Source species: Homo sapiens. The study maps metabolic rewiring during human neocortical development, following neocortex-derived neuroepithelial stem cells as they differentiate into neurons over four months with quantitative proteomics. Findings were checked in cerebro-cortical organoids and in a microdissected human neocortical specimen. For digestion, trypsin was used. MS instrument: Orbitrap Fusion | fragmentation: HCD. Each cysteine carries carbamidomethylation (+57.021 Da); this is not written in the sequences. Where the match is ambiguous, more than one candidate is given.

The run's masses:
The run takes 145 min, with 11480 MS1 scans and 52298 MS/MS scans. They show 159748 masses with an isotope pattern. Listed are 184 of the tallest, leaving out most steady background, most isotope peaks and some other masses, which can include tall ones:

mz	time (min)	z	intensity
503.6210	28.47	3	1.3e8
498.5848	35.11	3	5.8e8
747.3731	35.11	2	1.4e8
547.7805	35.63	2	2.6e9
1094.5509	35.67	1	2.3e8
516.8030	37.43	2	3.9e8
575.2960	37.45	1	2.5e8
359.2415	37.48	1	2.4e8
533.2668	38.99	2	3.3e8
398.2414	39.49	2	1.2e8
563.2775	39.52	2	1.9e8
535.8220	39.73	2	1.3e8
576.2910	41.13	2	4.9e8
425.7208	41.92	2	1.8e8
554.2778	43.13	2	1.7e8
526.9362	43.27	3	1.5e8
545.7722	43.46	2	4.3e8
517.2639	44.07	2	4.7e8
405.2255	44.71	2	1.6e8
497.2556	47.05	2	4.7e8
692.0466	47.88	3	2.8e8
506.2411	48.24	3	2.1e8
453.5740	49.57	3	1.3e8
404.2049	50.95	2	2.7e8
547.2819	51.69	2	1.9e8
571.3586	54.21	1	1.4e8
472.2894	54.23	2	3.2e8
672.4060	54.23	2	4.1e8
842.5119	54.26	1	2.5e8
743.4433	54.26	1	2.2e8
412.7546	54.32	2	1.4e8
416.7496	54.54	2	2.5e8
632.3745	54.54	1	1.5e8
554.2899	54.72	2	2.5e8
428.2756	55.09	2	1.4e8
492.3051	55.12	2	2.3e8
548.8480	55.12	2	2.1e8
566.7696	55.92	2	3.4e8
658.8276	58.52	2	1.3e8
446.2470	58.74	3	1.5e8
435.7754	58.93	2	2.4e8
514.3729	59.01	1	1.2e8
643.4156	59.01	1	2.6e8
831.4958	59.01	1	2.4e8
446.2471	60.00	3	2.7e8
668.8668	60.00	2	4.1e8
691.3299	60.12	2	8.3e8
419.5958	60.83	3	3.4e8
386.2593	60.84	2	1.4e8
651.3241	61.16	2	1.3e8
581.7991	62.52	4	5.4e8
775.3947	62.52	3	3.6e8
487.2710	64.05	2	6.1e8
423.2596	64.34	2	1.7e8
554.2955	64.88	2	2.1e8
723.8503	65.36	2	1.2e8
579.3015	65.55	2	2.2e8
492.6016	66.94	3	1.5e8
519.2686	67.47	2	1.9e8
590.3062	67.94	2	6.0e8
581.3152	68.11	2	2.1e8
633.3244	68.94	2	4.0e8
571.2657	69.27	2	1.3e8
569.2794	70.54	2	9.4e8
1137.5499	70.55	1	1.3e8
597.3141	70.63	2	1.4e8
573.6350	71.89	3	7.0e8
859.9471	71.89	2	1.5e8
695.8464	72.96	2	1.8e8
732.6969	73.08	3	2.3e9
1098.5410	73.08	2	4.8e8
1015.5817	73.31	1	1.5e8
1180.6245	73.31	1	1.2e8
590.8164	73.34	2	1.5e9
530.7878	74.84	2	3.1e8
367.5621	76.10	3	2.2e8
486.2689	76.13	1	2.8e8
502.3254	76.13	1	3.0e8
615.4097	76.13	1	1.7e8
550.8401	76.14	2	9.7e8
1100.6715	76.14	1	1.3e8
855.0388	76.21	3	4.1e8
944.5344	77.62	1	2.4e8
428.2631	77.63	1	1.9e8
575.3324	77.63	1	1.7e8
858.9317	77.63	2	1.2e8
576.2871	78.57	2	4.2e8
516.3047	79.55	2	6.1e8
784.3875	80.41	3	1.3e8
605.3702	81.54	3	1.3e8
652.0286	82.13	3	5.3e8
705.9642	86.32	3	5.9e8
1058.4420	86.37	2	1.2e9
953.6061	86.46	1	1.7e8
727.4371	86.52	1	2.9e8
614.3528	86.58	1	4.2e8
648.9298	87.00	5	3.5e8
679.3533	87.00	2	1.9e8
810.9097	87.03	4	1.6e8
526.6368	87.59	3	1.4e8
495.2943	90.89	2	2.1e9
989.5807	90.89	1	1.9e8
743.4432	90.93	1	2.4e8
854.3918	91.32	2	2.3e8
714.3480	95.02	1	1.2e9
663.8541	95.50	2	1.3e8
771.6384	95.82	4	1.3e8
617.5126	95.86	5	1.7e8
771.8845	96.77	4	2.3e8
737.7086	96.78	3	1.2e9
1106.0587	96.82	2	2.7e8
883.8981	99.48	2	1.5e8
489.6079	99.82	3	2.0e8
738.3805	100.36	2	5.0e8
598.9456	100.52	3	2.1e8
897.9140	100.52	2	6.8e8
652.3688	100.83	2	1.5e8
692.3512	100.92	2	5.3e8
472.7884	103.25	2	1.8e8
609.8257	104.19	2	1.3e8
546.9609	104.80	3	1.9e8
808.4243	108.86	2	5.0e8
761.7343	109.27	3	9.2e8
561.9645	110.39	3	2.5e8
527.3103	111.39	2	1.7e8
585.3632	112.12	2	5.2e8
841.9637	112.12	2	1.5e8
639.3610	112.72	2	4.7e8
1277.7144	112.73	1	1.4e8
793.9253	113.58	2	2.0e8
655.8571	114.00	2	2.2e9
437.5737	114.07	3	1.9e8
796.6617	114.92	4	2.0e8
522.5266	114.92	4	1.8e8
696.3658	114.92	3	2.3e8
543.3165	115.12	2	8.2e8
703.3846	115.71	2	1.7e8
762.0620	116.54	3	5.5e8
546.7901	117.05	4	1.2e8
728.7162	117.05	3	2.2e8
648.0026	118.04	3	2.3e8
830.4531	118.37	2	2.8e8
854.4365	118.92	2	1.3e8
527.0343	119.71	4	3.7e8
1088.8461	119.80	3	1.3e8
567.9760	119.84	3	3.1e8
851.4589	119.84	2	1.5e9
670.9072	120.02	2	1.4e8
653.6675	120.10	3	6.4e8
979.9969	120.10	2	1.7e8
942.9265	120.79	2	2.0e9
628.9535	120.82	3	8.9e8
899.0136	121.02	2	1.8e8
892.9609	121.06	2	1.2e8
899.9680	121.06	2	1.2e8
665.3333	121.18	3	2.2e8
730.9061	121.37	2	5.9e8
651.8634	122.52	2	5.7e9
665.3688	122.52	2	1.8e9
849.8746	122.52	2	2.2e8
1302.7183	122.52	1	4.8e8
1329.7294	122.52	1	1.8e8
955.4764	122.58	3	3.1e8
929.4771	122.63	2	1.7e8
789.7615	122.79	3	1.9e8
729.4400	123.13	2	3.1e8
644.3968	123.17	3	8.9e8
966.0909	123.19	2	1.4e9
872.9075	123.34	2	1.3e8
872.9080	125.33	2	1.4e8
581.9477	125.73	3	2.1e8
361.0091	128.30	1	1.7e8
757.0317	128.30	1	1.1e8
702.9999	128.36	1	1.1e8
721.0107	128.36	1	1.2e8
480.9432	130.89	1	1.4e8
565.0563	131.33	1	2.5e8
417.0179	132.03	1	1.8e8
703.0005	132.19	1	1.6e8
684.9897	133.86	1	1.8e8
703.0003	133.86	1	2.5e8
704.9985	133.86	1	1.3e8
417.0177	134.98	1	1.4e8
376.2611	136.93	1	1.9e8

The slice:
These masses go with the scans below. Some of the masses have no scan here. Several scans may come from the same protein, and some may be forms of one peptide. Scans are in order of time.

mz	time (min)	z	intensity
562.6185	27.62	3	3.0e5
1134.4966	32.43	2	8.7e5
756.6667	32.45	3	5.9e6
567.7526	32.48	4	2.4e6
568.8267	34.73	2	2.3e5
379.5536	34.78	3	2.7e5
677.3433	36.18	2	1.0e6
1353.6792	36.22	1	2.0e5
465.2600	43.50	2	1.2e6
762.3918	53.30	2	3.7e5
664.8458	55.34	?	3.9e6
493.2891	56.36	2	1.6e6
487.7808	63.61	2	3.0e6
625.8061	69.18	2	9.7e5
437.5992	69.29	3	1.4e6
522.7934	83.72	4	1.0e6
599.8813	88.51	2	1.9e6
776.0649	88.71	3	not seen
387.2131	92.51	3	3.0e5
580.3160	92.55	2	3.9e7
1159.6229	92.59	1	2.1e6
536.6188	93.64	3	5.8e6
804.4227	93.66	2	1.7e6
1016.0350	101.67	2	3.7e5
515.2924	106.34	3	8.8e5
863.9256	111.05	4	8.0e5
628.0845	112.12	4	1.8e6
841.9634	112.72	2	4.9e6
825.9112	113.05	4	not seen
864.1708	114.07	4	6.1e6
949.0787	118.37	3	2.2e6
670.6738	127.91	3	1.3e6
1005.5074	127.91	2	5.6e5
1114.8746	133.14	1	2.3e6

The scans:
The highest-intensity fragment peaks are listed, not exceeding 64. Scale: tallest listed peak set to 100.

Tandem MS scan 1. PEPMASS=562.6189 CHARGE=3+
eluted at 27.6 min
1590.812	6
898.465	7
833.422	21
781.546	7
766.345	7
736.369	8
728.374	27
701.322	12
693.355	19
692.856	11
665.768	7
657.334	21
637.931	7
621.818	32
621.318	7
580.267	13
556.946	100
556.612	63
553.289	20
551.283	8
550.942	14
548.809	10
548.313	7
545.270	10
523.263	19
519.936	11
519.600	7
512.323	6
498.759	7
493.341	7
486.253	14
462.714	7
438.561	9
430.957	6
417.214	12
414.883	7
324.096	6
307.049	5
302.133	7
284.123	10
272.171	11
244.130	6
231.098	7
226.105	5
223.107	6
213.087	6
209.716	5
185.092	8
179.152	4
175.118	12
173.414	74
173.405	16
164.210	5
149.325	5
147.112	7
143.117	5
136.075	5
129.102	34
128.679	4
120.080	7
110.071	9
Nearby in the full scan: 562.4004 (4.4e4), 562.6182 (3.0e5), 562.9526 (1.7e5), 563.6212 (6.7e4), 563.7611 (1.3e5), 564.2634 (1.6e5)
Match: ETAAAHGSKPNVYANR (confidence 0.99)
Protein: Protein-glutamine gamma-glutamyltransferase K (TGM1, P22735)
Assignments:
110.071: H immonium
136.075: Y immonium
175.118: y1
213.087: b2-H2O
231.098: b2
244.130: internal TAA
284.123: b3-H2O
302.133: b3
417.214: y7^2
519.600: y15^3
519.936: y15^3 iso1
523.263: y4
545.270: internal PNVYA
553.289: y10^2
556.612: prec-H2O^3
556.946: prec-H2O^3 iso1
621.818: y11^2
657.334: y12^2
692.856: y13^2
728.374: y14^2
736.369: y6
833.422: y7

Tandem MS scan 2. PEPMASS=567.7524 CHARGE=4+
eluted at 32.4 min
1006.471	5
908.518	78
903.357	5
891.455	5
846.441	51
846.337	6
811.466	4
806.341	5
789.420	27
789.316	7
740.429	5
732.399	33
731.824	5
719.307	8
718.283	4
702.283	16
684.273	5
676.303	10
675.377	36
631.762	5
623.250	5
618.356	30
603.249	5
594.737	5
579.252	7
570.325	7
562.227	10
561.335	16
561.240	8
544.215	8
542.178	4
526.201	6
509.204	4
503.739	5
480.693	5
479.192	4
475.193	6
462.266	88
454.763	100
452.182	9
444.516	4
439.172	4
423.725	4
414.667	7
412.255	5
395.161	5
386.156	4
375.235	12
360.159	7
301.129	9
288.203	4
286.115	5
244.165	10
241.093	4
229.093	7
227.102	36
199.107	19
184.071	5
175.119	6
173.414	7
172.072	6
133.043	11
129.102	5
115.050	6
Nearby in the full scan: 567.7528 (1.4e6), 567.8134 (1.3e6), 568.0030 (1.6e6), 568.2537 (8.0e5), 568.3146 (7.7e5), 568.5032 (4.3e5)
Match: HYSSSR[Deamidated]SGGGGGGGGCGGGGGVSSLR (confidence 0.90)
Protein: Keratin, type I cytoskeletal 10 (KRT10, P13645) (or a close relative), a common contaminant
Assignments:
115.050: internal GG
133.043: C(cam) immonium
172.072: internal GGG
175.119: y1
229.093: b4-H2O^2
288.203: y2
301.129: b2
360.159: b6^2
375.235: y3
395.161: b7-NH3^2
423.725: y10^2
452.182: b9-NH3^2
462.266: y4
475.193: b4
480.693: b10-NH3^2
503.739: y11^2
509.204: b11-NH3^2
544.215: b5-H2O
561.335: y5
562.227: b5
594.737: b14-NH3^2
603.249: b14^2
618.356: y6
623.250: b15-NH3^2
631.762: b15^2
675.377: y7
702.283: b6-NH3
719.307: b6
731.824: y19^2
732.399: y8
789.316: b7-NH3
789.420: y9
806.341: b7
846.337: b8-NH3
846.441: y10
903.357: b9-NH3
1006.471: y11

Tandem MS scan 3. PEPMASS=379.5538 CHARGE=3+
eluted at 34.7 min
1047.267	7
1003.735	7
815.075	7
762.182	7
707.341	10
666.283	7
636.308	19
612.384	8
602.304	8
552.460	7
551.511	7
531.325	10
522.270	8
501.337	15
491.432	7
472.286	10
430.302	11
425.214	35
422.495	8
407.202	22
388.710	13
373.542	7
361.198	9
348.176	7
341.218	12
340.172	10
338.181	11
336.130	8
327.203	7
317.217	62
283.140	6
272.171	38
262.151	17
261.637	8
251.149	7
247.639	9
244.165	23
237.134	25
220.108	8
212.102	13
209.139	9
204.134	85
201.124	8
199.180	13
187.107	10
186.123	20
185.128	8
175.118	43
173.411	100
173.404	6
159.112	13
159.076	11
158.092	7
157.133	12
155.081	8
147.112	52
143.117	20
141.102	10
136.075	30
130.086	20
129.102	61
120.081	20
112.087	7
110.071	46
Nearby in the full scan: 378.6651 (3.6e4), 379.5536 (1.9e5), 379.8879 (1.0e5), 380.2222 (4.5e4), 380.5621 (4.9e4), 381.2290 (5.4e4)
Match: VHTSPNAIIGK (confidence 0.99)
Protein: Protein-glutamine gamma-glutamyltransferase K (TGM1, P22735)
Assignments:
110.071: H immonium
129.102: y1-H2O
130.086: y1-NH3
147.112: y1
157.133: internal AI-CO
159.112: y3^2
185.128: internal AI
186.123: y2-H2O
187.107: y2-NH3
204.134: y2
209.139: a2
212.102: internal PN
237.134: b2
261.637: b5^2
283.140: internal PNA
317.217: y3
338.181: b3
407.202: b4-H2O
425.214: b4
430.302: y4
501.337: y5
522.270: b5
636.308: b6
707.341: b7

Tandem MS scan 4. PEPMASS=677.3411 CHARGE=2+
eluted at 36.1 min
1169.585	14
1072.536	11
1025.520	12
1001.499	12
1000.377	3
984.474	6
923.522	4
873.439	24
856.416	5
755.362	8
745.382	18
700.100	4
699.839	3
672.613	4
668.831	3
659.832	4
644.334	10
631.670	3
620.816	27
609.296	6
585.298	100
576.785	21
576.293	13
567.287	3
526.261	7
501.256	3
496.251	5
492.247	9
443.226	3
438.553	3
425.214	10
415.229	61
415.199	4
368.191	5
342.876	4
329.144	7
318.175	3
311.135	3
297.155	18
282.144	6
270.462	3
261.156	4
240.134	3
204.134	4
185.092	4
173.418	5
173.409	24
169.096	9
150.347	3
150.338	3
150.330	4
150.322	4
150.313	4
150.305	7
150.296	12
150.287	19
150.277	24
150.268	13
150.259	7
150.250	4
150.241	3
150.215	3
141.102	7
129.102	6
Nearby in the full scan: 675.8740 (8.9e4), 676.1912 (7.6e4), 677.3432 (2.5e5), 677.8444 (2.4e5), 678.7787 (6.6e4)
Match: [Acetyl]-AAPAQQTTQPGGGK (confidence 0.99)
Protein: THUMP domain-containing protein 1 (THUMPD1, Q9NXG2)
Assignments:
129.102: y1-H2O
141.102: internal AP-CO
169.096: internal AP
185.092: b2
204.134: y2
240.134: internal APA
261.156: y3
282.144: b3
297.155: internal PAQ
318.175: y4
368.191: internal APAQ
415.229: y5
425.214: internal PAQQ
492.247: y10-H2O^2
501.256: y10^2
526.261: y6-NH3
576.293: y12-H2O^2
576.785: y12-NH3^2
585.298: y12^2
609.296: b6
620.816: y13^2
644.334: y7
668.831: prec-NH3^2
745.382: y8
856.416: y9-NH3
873.439: y9
984.474: y10-NH3
1001.499: y10
1072.536: y11
1169.585: y12

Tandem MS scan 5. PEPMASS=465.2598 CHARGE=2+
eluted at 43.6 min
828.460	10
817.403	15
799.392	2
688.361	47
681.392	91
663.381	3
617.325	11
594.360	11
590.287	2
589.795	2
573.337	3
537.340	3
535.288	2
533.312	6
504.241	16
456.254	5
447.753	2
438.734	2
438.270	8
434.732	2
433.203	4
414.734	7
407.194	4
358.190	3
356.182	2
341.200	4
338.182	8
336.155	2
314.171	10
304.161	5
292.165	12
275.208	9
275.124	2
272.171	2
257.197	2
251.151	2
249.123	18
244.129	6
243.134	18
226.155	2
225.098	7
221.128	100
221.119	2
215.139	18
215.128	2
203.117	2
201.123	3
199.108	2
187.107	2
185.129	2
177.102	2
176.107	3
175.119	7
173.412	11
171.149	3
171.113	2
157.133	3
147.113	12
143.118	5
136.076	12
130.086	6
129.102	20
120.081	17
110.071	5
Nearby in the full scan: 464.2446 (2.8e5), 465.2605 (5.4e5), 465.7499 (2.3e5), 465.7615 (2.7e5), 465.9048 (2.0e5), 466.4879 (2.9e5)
Match: TFSGVYKK (confidence 0.99)
Protein: Small ribosomal subunit protein eS7 (RPS7, P62081)
Assignments:
120.081: F immonium
129.102: y1-H2O
130.086: y1-NH3
136.076: Y immonium
147.113: y1
221.128: a2
244.129: internal SGV
249.123: b2
257.197: y2-H2O
275.208: y2
292.165: internal YK
336.155: b3
341.200: y6^2
407.194: internal SGVY
414.734: y7^2
438.270: y3
456.254: prec-H2O^2
537.340: y4
594.360: y5
663.381: y6-H2O
681.392: y6
828.460: y7

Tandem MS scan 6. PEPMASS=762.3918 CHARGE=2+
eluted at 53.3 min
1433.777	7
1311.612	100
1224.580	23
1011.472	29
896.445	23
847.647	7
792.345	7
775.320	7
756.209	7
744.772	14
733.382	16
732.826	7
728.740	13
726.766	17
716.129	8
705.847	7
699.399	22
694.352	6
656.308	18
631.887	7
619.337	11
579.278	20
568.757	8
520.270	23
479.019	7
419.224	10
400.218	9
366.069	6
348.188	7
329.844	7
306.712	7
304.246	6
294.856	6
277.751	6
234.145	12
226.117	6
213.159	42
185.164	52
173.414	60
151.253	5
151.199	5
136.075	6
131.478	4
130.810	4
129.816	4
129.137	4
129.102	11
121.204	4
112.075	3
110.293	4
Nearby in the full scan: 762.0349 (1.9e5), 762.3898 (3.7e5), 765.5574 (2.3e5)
Match: IVSGK[Formyl]DYNVTANSK (confidence 0.90)
Protein: L-lactate dehydrogenase A chain (LDHA, P00338)
Assignments:
129.102: y1-H2O
136.075: Y immonium
185.164: a2
213.159: b2
234.145: y2
348.188: y3
400.218: internal VSGK[Formyl]
419.224: y4
520.270: y5
619.337: y6
656.308: y12^2
705.847: y13^2
733.382: y7
896.445: y8
1011.472: y9
1224.580: y11
1311.612: y12

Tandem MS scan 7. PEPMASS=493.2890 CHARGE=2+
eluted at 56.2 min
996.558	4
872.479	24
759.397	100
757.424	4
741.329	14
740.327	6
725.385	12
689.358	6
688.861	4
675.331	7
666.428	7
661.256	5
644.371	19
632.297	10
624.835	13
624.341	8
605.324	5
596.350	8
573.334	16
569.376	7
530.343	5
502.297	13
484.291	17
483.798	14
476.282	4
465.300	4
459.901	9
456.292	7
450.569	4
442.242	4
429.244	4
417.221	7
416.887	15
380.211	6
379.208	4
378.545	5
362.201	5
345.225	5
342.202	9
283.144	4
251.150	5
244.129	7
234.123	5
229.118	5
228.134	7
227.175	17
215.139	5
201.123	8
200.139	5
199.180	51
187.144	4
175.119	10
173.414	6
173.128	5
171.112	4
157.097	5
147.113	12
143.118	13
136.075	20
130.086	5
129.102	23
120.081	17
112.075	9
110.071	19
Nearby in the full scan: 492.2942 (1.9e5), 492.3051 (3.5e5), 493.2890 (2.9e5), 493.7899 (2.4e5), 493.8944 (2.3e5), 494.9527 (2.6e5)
Match: ILDAAGANLK (confidence 0.99)
Protein: Glyoxylate reductase/hydroxypyruvate reductase (GRHPR, Q9UBQ7)
Assignments:
129.102: y1-H2O
130.086: y1-NH3
147.113: y1
199.180: a2
200.139: internal NL-CO
201.123: internal LD-CO
227.175: b2
228.134: internal NL
229.118: internal LD
342.202: b3
502.297: y5
573.334: y6
644.371: y7
759.397: y8
872.479: y9

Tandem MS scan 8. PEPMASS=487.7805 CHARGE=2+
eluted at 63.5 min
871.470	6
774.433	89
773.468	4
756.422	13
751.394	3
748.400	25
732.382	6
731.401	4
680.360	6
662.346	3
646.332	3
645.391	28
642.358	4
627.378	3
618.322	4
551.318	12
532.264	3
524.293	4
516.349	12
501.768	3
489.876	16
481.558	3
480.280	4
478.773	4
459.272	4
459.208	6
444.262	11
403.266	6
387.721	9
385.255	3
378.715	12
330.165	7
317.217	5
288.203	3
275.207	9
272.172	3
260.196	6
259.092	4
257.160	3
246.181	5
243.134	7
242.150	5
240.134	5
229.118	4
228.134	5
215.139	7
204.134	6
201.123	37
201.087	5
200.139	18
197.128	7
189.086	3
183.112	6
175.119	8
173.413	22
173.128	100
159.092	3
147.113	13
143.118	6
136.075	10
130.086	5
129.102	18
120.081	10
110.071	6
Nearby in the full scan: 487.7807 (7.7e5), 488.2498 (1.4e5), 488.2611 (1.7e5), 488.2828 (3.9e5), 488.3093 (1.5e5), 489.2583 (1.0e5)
Match: LSEEKQIK (confidence 0.85) or SLEEKQIK (confidence 0.10)
These differ by one swap of neighbours.
Protein: Conserved oligomeric Golgi complex subunit 1 (COG1, Q8WTW3)
Assignments under the best match:
129.102: y1-H2O
130.086: y1-NH3
147.113: y1
173.128: a2
183.112: b2-H2O
201.123: b2
242.150: internal QI
257.160: internal KQ
259.092: internal EE
260.196: y2
330.165: b3
378.715: y6-H2O^2
387.721: y6^2
459.208: b4
478.773: prec-H2O^2
516.349: y4
627.378: y5-H2O
645.391: y5
756.422: y6-H2O
774.433: y6

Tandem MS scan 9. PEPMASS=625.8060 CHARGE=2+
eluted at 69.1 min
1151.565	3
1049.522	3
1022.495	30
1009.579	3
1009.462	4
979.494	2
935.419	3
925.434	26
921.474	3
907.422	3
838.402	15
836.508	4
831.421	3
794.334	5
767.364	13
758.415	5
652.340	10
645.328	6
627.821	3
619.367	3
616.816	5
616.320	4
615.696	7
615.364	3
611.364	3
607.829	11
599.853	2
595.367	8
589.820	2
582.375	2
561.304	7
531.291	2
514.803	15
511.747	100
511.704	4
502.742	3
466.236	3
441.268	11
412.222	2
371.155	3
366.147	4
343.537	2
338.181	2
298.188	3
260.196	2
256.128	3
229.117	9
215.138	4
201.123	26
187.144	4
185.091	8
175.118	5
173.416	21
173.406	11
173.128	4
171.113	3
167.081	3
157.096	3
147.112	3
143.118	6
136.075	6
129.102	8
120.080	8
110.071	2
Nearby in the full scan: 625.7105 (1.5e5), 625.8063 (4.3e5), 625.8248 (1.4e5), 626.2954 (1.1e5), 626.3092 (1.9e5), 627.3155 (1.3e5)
Match: DLPSADSVQYR (confidence 0.99)
Protein: Nuclear pore complex protein Nup205 (NUP205, Q92621)
Assignments:
136.075: Y immonium
157.096: internal PS-CO
167.081: internal PS-H2O
175.118: y1
185.091: internal PS
201.123: a2
229.117: b2
256.128: internal PSA
338.181: y2
371.155: internal PSAD
466.236: y3
502.742: y9-H2O^2
511.747: y9^2
652.340: y5
767.364: y6
838.402: y7
907.422: y8-H2O
925.434: y8
1022.495: y9
Likely interfering peptide: VETYLNENLR [z=2] - y5 645.328, y6 758.415, y7 921.474, y9 1151.565

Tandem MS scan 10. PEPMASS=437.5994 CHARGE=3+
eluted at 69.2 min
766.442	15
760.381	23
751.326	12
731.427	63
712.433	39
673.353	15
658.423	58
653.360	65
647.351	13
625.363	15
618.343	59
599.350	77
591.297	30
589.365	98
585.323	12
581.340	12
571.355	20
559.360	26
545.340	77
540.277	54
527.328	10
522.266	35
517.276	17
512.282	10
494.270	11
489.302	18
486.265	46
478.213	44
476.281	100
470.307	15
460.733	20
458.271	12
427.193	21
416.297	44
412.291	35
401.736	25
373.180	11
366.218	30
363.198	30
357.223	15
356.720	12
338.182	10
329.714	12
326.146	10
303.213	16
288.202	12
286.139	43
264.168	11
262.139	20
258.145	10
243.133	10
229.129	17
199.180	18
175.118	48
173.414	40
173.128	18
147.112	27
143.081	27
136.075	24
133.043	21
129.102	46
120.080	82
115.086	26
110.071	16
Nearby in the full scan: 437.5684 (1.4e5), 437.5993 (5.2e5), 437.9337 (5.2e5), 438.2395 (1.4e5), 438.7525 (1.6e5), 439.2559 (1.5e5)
Match: MTILPPLEKLR (confidence 0.90)
Protein: Alanine aminotransferase 1 (GPT, P24298)
Assignments:
175.118: y1
264.168: y4-H2O^2
288.202: y2
329.714: y5^2
416.297: y3
527.328: y4-H2O
545.340: y4
658.423: y5
Likely interfering peptide: DGLILTSR [z=2] - b3 286.139, y3 363.198, y4 476.281, y5 589.365

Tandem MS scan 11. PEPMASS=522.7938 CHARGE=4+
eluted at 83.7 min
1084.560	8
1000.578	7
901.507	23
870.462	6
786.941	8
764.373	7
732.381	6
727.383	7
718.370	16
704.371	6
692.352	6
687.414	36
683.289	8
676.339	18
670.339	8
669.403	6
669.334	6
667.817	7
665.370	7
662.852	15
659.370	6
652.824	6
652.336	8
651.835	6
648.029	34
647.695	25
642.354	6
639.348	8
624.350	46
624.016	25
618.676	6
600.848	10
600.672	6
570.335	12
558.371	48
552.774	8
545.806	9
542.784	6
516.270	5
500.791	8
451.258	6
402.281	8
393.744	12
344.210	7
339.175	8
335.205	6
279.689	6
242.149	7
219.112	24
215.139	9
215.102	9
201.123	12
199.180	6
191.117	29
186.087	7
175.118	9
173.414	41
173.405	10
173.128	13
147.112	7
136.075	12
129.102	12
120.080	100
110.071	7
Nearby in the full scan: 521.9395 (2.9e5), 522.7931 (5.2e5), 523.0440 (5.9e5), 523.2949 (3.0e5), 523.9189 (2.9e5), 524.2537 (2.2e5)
Match: FAANINKESIVDVEGVVRK (confidence 0.99)
Protein: Aspartate--tRNA ligase, cytoplasmic (DARS1, P14868)
Assignments:
120.080: F immonium
129.102: y1-H2O
147.112: y1
173.128: internal SI-CO
186.087: internal AN
191.117: a2
201.123: internal SI
215.102: internal VD
219.112: b2
279.689: y5^2
335.205: y6-H2O^2
344.210: y6^2
393.744: y7^2
402.281: y3
451.258: y8^2
500.791: y9^2
558.371: y5
600.848: y11^2
624.016: y17^3
624.350: y17^3 iso1
647.695: y18^3
648.029: y18^3 iso1
651.835: b12^2
652.336: b12^2 iso1
665.370: y12^2
669.403: y6-H2O
687.414: y6
901.507: y8
1000.578: y9

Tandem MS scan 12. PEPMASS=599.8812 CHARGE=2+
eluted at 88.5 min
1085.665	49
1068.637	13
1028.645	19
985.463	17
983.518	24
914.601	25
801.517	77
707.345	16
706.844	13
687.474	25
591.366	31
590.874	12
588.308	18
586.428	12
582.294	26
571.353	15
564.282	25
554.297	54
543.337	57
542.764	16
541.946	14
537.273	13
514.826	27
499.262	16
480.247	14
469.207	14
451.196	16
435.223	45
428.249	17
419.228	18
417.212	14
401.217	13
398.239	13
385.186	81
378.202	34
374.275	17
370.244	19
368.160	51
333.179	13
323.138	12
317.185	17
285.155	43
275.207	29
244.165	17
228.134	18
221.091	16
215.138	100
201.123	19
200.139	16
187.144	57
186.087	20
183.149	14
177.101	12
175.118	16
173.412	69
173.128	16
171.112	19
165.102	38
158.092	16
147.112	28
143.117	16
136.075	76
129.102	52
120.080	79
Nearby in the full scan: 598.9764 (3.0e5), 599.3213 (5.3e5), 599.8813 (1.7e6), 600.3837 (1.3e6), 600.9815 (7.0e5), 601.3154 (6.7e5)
Match: IGNLNTLVVKK (confidence 0.99)
Protein: Heterogeneous nuclear ribonucleoproteins C1/C2 (HNRNPC, P07910) (or a close relative)
Assignments:
129.102: y1-H2O
143.117: a2
147.112: y1
171.112: b2
275.207: y2
285.155: b3
370.244: a4
374.275: y3
398.239: b4
428.249: internal NTLV
514.826: y9^2
543.337: y10^2
586.428: y5
590.874: prec-H2O^2
591.366: prec-NH3^2
687.474: y6
801.517: y7
914.601: y8
1028.645: y9
1068.637: y10-NH3
1085.665: y10

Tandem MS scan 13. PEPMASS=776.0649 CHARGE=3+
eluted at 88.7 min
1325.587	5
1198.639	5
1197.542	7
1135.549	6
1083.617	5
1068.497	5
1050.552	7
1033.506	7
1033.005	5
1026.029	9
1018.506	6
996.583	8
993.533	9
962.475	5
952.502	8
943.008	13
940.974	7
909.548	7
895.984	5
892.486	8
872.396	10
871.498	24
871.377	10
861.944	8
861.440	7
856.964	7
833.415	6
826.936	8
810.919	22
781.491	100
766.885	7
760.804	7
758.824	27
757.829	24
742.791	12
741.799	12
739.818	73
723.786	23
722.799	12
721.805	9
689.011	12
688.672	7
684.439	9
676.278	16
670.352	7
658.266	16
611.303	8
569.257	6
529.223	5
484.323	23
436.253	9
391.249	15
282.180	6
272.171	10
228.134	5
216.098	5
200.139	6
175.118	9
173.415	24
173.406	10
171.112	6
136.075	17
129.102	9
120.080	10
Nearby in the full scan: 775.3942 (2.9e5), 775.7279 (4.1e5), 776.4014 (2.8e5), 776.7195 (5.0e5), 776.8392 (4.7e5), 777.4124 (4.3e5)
Match: SSTFNSQEPHNILPLASSQIR (confidence 0.90)
Protein: Conserved oligomeric Golgi complex subunit 1 (COG1, Q8WTW3)
Assignments:
120.080: F immonium
175.118: y1
436.253: y8^2
833.415: b15^2
871.498: y8
952.502: y17^2
1026.029: y18^2
Likely interfering peptide: SGTAETEPVEQDSSQPSLPLVR [z=3] - y4 484.323, b7 676.278, y6 684.439, y7 781.491, b9 872.396, y8 909.548, y9 996.583, y10 1083.617, y11 1198.639

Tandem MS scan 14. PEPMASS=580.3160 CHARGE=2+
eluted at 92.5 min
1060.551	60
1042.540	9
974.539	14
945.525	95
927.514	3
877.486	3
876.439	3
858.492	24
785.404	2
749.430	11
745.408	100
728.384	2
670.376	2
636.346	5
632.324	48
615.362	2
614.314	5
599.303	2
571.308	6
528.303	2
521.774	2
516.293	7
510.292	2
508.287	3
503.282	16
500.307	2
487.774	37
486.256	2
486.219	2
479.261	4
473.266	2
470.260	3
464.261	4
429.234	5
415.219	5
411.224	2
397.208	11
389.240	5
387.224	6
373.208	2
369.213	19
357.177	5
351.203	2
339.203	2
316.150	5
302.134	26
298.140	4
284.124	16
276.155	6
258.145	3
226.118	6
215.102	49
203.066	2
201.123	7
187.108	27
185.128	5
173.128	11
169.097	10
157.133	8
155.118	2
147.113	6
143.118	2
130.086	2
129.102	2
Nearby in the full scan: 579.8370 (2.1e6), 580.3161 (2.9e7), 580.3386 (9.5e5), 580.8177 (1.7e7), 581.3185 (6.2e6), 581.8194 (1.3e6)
Match: VDSLLENLEK (confidence 0.99)
Protein: Heterogeneous nuclear ribonucleoproteins C1/C2 (HNRNPC, P07910) (or a close relative)
Assignments:
129.102: y1-H2O
130.086: y1-NH3
147.113: y1
173.128: internal SL-CO
187.108: a2
201.123: internal SL
203.066: internal DS
215.102: b2
258.145: y2-H2O
276.155: y2
284.124: b3-H2O
298.140: internal DSL-H2O
302.134: b3
316.150: internal DSL
357.177: internal LEN
373.208: y6^2
387.224: a4
389.240: y3
397.208: b4-H2O
415.219: b4
429.234: internal DSLL
464.261: y8-H2O^2
470.260: internal LLEN
473.266: y8^2
486.219: internal ENLE
486.256: y4-NH3
500.307: a5
503.282: y4
510.292: b5-H2O
521.774: y9-H2O^2
528.303: b5
571.308: prec-H2O^2
614.314: y5-H2O
632.324: y5
728.384: y6-NH3
745.408: y6
858.492: y7
927.514: y8-H2O
945.525: y8
1042.540: y9-H2O
1060.551: y9

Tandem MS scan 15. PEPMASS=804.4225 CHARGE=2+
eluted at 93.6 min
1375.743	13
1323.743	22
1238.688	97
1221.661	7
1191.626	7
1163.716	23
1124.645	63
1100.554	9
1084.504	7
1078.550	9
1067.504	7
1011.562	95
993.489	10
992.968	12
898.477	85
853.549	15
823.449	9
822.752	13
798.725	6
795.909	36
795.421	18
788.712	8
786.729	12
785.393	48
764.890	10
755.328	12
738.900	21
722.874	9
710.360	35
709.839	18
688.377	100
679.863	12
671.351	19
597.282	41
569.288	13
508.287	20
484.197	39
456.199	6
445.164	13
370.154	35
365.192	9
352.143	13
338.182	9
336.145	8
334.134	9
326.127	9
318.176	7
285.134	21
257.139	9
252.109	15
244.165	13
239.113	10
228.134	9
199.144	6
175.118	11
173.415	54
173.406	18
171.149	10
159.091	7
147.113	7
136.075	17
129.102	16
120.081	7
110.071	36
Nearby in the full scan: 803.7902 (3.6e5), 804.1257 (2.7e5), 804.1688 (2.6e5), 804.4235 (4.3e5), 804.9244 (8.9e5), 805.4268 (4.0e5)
Match: MTHNLLLNYGLYR (confidence 0.99)
Protein: Histone deacetylase 2 (HDAC2, Q92769) (or a close relative)
Assignments:
110.071: H immonium
136.075: Y immonium
175.118: y1
228.134: internal NL
239.113: internal TH
252.109: internal HN
338.182: y2
352.143: b3-H2O
365.192: internal HNL
370.154: b3
456.199: a4
484.197: b4
508.287: y4
569.288: a5
597.282: b5
671.351: y5
679.863: y11-NH3^2
688.377: y11^2
710.360: b6
738.900: y12^2
785.393: y6
795.421: prec-H2O^2
795.909: prec-NH3^2
823.449: b7
898.477: y7
1011.562: y8
1100.554: b9
1124.645: y9
1221.661: y10-NH3
1238.688: y10
1375.743: y11

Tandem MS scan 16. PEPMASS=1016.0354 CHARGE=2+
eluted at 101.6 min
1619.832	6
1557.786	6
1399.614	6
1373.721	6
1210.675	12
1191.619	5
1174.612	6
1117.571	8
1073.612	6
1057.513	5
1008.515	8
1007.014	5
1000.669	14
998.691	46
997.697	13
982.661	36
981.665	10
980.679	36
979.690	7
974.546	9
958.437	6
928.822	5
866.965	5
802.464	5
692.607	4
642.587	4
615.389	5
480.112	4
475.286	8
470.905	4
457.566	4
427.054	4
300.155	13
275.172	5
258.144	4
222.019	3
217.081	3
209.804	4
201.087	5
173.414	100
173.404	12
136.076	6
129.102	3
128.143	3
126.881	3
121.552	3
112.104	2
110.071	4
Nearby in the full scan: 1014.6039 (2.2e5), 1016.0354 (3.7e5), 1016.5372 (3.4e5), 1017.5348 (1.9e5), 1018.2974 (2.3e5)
Match: AEVIMNYHVGETVLSLQK (confidence 0.90)
Protein: Splicing factor 3B subunit 3 (SF3B3, Q15393)
Assignments:
110.071: H immonium
129.102: y1-H2O
136.076: Y immonium
201.087: b2
258.144: y2-NH3
275.172: y2
300.155: b3
475.286: y4
958.437: b8
974.546: y9
1007.014: prec-H2O^2
1057.513: b9
1073.612: y10
1210.675: y11
1373.721: y12

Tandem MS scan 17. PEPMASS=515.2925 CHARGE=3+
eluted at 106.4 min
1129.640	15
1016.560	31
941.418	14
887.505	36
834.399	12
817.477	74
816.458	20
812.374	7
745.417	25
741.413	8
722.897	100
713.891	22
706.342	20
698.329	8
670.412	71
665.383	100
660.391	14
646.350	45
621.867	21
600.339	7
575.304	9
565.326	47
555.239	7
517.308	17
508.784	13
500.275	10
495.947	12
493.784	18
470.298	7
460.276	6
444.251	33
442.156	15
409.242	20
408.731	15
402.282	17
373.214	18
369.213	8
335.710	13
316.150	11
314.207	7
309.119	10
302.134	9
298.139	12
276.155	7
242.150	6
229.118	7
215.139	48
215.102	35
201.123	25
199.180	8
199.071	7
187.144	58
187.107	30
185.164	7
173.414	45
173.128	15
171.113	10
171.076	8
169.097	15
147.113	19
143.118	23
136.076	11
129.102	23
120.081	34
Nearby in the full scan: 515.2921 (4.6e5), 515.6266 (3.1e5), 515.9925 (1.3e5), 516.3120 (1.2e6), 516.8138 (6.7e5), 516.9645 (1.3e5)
Compared with scan 14, the neutral mass is about 384.24 Da heavier. Shared peaks include scan 14's b2, b3, y1 and y2. Moved by the same mass, divided by the ion's charge: that scan's y5 to 1016.560 (y8 here), y6 to 1129.640 (y9 here), y6^2 to 565.326 (y9^2 here), y8^2 to 665.383 (y11^2 here).
Match: VDSLLENLEK[Methyl]IEK (confidence 0.75) or VDSLLENLE[Methyl]KIEK (confidence 0.10) or other (confidence 0.15)
The peaks do not settle the modification site.
Protein: Heterogeneous nuclear ribonucleoproteins C1/C2 (HNRNPC, P07910) (or a close relative)
Assignments under the best match:
129.102: y1-H2O
147.113: y1
187.107: a2
215.102: b2
276.155: y2
298.139: internal DSL-H2O
302.134: b3
314.207: internal SLL
316.150: internal DSL
500.275: y8-NH3^2
508.784: y8^2
565.326: y9^2
621.867: y10^2
660.391: y5
665.383: y11^2
713.891: y12-H2O^2
722.897: y12^2
1016.560: y8
1129.640: y9

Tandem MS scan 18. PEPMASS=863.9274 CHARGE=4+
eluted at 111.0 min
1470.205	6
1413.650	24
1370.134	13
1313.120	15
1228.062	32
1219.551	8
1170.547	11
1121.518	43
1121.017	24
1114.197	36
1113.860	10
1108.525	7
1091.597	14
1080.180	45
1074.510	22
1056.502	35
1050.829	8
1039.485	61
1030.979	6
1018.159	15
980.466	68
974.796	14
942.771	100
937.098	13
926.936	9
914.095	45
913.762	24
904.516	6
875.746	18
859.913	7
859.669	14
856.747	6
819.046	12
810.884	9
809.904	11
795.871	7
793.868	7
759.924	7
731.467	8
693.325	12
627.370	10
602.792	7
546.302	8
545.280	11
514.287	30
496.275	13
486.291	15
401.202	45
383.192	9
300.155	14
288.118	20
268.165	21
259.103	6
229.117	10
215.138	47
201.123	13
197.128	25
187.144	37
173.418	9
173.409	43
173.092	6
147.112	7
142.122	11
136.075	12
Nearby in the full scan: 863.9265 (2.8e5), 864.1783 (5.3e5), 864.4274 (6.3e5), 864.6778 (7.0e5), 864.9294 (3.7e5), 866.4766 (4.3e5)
Match: ITADLLSNGIDVYPQKEFDEDSEDRLVNEK (confidence 0.99)
Protein: Septin-9 (SEPTIN9, Q9UHD8)
Assignments:
136.075: Y immonium
147.112: y1
173.092: internal TA
187.144: a2
197.128: b2-H2O
201.123: internal LS
215.138: b2
229.117: internal DL
259.103: internal SNG
268.165: b3-H2O
288.118: internal TAD
300.155: internal ADL
383.192: b4-H2O
401.202: b4
486.291: a5
496.275: b5-H2O
514.287: b5
545.280: y9^2
602.792: y10^2
627.370: b6
693.325: y17^3
819.046: y20^3
856.747: y21^3
859.669: prec-NH3^4
859.913: prec-NH3^4 iso1
875.746: y22^3
913.762: y23^3
914.095: y23^3 iso1
926.936: y15^2
942.771: y24^3
980.466: y25^3
1018.159: y26^3
1030.979: y17-NH3^2
1039.485: y17^2
1056.502: y27^3
1080.180: y28^3
1113.860: y29^3
1114.197: y29^3 iso1
1121.017: y18^2
1121.518: y18^2 iso1
1170.547: y19^2
1219.551: y20-NH3^2
1228.062: y20^2
1313.120: y22^2
1370.134: y23^2
1413.650: y24^2
1470.205: y25^2

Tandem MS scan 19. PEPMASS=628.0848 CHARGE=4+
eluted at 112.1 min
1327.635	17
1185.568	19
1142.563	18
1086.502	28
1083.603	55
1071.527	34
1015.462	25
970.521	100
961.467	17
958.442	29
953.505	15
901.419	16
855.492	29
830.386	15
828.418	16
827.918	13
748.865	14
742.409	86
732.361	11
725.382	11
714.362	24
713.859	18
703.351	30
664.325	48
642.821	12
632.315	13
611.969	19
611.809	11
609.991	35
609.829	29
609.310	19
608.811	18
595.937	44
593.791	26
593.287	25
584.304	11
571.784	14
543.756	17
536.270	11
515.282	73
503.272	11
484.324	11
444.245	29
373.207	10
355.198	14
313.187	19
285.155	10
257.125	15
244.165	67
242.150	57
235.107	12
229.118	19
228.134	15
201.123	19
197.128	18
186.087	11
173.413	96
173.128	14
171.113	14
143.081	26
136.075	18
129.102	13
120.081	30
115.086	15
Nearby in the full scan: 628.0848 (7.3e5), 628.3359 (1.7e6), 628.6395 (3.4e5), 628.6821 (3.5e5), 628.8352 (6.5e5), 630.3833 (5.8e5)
Match: AAVAGEDGRMIAGQVLDINLAAEPK (confidence 0.99)
Protein: Heterogeneous nuclear ribonucleoproteins C1/C2 (HNRNPC, P07910)
Assignments:
115.086: a2
129.102: y1-H2O
143.081: b2
171.113: internal AV
186.087: internal GQ
201.123: internal LD-CO
228.134: internal QV
229.118: internal LD
242.150: b3
244.165: y2
257.125: internal AGQ
285.155: internal GQV
313.187: b4
355.198: y3-H2O
373.207: y3
444.245: y4
515.282: y5
536.270: b11^2
571.784: b12^2
664.325: b14^2
713.859: b15^2
714.362: b15^2 iso1
725.382: y7-NH3
742.409: y7
827.918: b17^2
828.418: b17^2 iso1
855.492: y8
958.442: b10
970.521: y9
1071.527: b11
1083.603: y10
1142.563: b12
1327.635: b14

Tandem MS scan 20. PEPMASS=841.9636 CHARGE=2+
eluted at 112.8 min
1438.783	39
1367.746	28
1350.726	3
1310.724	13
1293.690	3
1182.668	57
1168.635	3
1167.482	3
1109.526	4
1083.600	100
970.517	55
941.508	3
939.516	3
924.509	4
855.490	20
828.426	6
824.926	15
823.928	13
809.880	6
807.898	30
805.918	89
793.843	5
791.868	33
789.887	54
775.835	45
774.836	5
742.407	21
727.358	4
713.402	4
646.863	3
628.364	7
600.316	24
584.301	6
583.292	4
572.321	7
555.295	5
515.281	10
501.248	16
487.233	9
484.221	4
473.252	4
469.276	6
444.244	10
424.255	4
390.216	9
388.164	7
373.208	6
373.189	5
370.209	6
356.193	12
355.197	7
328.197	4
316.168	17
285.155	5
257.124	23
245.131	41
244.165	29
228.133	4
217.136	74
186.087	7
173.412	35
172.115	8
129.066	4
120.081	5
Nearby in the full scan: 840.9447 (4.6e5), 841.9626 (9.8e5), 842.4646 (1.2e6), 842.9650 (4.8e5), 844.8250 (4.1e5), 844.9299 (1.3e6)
Against scan 19, the neutral mass is about 826.40 Da lighter. The peaks in common include scan 19's y2, y3, y4, y5, y7, y8, y9 and y10. Moved by the same mass: scan 19's b11 to 245.131 (b2 here), b12 to 316.168 (b3 here), b14 to 501.248 (b5 here).
Match: MIAGQVLDINLAAEPK (confidence 0.99)
Protein: Heterogeneous nuclear ribonucleoproteins C1/C2 (HNRNPC, P07910)
Assignments:
129.066: internal AG
186.087: internal GQ
217.136: a2
228.133: internal QV
244.165: y2
245.131: b2
257.124: internal AGQ
285.155: internal GQV
316.168: b3
355.197: y3-H2O
356.193: internal AGQV
370.209: internal IAGQ
373.189: b4
373.208: y3
444.244: y4
473.252: a5
484.221: b5-NH3
501.248: b5
515.281: y5
572.321: a6
583.292: b6-NH3
600.316: b6
628.364: y6
646.863: y12-H2O^2
713.402: b7
742.407: y7
828.426: b8
855.490: y8
941.508: b9
970.517: y9
1083.600: y10
1168.635: b11
1182.668: y11
1293.690: b13-NH3
1350.726: y13-NH3
1367.746: y13
1438.783: y14

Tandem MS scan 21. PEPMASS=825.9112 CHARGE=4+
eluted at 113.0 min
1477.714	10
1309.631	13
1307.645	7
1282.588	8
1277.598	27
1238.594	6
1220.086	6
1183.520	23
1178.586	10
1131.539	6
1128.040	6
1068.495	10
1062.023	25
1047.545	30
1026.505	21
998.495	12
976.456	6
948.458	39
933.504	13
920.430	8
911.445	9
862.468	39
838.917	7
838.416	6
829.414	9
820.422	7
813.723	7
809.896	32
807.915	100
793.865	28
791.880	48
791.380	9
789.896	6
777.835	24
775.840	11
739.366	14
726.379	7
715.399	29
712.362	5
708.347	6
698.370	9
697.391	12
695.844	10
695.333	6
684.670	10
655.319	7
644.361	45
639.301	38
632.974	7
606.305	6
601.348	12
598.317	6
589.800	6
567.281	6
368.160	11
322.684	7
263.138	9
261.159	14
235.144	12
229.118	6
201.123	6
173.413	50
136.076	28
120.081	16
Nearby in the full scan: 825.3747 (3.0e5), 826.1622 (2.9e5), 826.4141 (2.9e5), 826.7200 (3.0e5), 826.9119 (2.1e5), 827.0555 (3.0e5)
Match: VYAADPYHHALAPAPTYGVGAMNAFAPLTDAK (confidence 0.90)
Protein: RNA binding protein fox-1 homolog 1 (RBFOX1, Q9NWB1)
Assignments:
120.081: F immonium
136.076: Y immonium
201.123: y2-NH3
235.144: a2
263.138: b2
322.684: y6^2
589.800: y11^2
644.361: y6
655.319: b12^2
684.670: b20^3
697.391: y7-H2O
698.370: y7-NH3
708.347: b21^3
715.399: y7
739.366: b14^2
813.723: b24^3
829.414: b16-H2O^2
838.416: b16^2
838.917: b16^2 iso1
862.468: y8
933.504: y9
948.458: b18^2
1026.505: b20^2
1047.545: y10
1062.023: b21^2
1178.586: y11
1220.086: b24^2
1238.594: b11
1309.631: b12
1477.714: b14

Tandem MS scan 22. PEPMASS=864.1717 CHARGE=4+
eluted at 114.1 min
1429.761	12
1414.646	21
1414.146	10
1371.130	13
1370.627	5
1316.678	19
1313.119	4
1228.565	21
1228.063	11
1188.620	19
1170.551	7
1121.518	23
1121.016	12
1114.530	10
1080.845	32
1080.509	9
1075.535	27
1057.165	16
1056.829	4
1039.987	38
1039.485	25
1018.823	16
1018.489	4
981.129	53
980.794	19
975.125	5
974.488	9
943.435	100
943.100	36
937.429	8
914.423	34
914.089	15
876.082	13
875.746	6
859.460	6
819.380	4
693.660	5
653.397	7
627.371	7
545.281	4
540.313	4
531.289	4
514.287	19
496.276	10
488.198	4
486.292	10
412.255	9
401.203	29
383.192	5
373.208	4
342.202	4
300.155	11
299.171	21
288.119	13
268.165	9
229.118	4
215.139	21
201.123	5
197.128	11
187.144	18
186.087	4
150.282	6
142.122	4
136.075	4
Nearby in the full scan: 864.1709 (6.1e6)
Compared with scan 18, this peptide measures about 0.98 Da heavier. Recurring here: that scan's b6, y9^2, y17^2, y18^2, y19^2, y20^2, y22^2 and y22^3. Shifted by that mass, divided by the ion's charge: scan 18's y23^2 to 1370.627, y23^3 to 914.089, y24^2 to 1414.146, y24^3 to 943.100, y25^3 to 980.794.
Match: ITADLLSN[Deamidated]GIDVYPQKEFDEDSEDRLVNEK (confidence 0.90)
Protein: Septin-9 (SEPTIN9, Q9UHD8)
Assignments:
136.075: Y immonium
187.144: a2
197.128: b2-H2O
215.139: b2
268.165: b3-H2O
288.119: internal TAD
300.155: internal ADL
342.202: internal DLL
373.208: a4
383.192: b4-H2O
401.203: b4
486.292: a5
496.276: b5-H2O
514.287: b5
545.281: y9^2
627.371: b6
875.746: y22^3
876.082: y22^3 iso1
914.089: y23^3
914.423: y23^3 iso1
943.100: y24^3
943.435: y24^3 iso1
980.794: y25^3
981.129: y25^3 iso1
1018.489: y26^3
1039.485: y17^2
1039.987: y17^2 iso1
1056.829: y27^3
1080.509: y28^3
1121.016: y18^2
1121.518: y18^2 iso1
1170.551: y19^2
1228.063: y20^2
1228.565: y20^2 iso1
1313.119: y22^2
1370.627: y23^2
1371.130: y23^2 iso1
1414.146: y24^2
1414.646: y24^2 iso1

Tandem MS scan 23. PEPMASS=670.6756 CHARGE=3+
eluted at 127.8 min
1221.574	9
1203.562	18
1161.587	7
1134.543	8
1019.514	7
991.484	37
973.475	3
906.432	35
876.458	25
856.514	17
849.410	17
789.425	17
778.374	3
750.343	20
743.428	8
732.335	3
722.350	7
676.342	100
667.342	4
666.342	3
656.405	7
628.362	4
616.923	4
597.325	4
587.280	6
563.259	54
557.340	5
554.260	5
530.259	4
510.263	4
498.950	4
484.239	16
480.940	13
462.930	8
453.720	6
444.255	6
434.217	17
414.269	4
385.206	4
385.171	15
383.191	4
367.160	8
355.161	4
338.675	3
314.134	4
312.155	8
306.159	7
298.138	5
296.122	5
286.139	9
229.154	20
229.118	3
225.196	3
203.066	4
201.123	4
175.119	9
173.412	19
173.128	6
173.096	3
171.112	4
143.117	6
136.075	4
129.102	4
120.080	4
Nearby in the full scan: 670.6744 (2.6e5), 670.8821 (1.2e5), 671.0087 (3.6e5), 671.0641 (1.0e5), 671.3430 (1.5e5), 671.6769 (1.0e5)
Match: APVDFGYVGIDSILEQMR (confidence 0.99)
Protein: Septin-9 (SEPTIN9, Q9UHD8)
Assignments:
120.080: F immonium
136.075: Y immonium
143.117: internal GI-CO
171.112: internal GI
173.128: internal SI-CO
175.119: y1
201.123: internal SI
203.066: internal DS
229.118: internal ID
286.139: internal GID
306.159: y2
312.155: internal PVD
338.675: y5^2
383.191: b4
385.206: internal VGID
434.217: y3
530.259: b5
563.259: y4
587.280: b6
676.342: y5
722.350: a7
732.335: b7-H2O
750.343: b7
789.425: y6
849.410: b8
876.458: y7
906.432: b9
973.475: y8-H2O
991.484: y8
1019.514: b10
1134.543: b11
1161.587: y10
1203.562: b12-H2O
1221.574: b12

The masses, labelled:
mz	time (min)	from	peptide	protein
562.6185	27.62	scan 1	ETAAAHGSKPNVYANR	TGM1
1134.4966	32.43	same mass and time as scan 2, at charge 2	HYSSSR[Deamidated]SGGGGGGGGCGGGGGVSSLR	KRT10 (or a close relative), a contaminant
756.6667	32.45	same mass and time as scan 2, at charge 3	HYSSSR[Deamidated]SGGGGGGGGCGGGGGVSSLR	KRT10 (or a close relative), a contaminant
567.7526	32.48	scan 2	HYSSSR[Deamidated]SGGGGGGGGCGGGGGVSSLR	KRT10 (or a close relative), a contaminant
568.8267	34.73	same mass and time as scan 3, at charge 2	VHTSPNAIIGK	TGM1
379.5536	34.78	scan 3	VHTSPNAIIGK	TGM1
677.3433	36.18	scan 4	[Acetyl]-AAPAQQTTQPGGGK	THUMPD1
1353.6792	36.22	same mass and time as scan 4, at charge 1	[Acetyl]-AAPAQQTTQPGGGK	THUMPD1
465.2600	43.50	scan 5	TFSGVYKK	RPS7
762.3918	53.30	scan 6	IVSGK[Formyl]DYNVTANSK	LDHA
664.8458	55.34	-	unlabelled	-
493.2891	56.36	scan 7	ILDAAGANLK	GRHPR
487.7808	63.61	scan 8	LSEEKQIK	COG1
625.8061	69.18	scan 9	DLPSADSVQYR	NUP205
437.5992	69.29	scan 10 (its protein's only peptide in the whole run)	MTILPPLEKLR	GPT (rests on one peptide)
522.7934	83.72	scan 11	FAANINKESIVDVEGVVRK	DARS1
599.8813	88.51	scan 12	IGNLNTLVVKK	HNRNPC (or a close relative)
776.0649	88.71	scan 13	SSTFNSQEPHNILPLASSQIR	COG1
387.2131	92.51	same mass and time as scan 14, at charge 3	VDSLLENLEK	HNRNPC (or a close relative)
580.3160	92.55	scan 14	VDSLLENLEK	HNRNPC (or a close relative)
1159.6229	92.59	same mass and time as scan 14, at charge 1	VDSLLENLEK	HNRNPC (or a close relative)
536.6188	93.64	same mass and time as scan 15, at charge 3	MTHNLLLNYGLYR	HDAC2 (or a close relative)
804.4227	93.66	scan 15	MTHNLLLNYGLYR	HDAC2 (or a close relative)
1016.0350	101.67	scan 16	AEVIMNYHVGETVLSLQK	SF3B3
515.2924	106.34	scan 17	VDSLLENLEK[Methyl]IEK (site uncertain)	HNRNPC (or a close relative)
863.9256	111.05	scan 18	ITADLLSNGIDVYPQKEFDEDSEDRLVNEK	SEPTIN9
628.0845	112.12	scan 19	AAVAGEDGRMIAGQVLDINLAAEPK	HNRNPC
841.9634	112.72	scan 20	MIAGQVLDINLAAEPK	HNRNPC
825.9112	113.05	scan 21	VYAADPYHHALAPAPTYGVGAMNAFAPLTDAK	RBFOX1
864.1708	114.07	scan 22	ITADLLSN[Deamidated]GIDVYPQKEFDEDSEDRLVNEK	SEPTIN9
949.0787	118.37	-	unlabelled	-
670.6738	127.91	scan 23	APVDFGYVGIDSILEQMR	SEPTIN9
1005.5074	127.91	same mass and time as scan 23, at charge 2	APVDFGYVGIDSILEQMR	SEPTIN9
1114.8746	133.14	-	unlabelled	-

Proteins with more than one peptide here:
- Scans 1 and 3: 2 peptides of Protein-glutamine gamma-glutamyltransferase K (TGM1, P22735). These scans cover residues 209-219 and 558-573 of its 817 residues.
- Scans 8 and 13: 2 peptides of Conserved oligomeric Golgi complex subunit 1 (COG1, Q8WTW3). These scans cover residues 787-794 and 890-910 of its 980 residues.
- Scans 12, 14, 17, 19 and 20: 5 peptides of Heterogeneous nuclear ribonucleoproteins C1/C2 (HNRNPC, P07910). These scans cover residues 20-30, 65-89 and 207-219 of its 306 residues. 3 of the peptides could also come from a close relative.
- Scans 18, 22 and 23: 2 peptides of Septin-9 (SEPTIN9, Q9UHD8). These scans cover residues 272-289 and 461-490 of its 586 residues.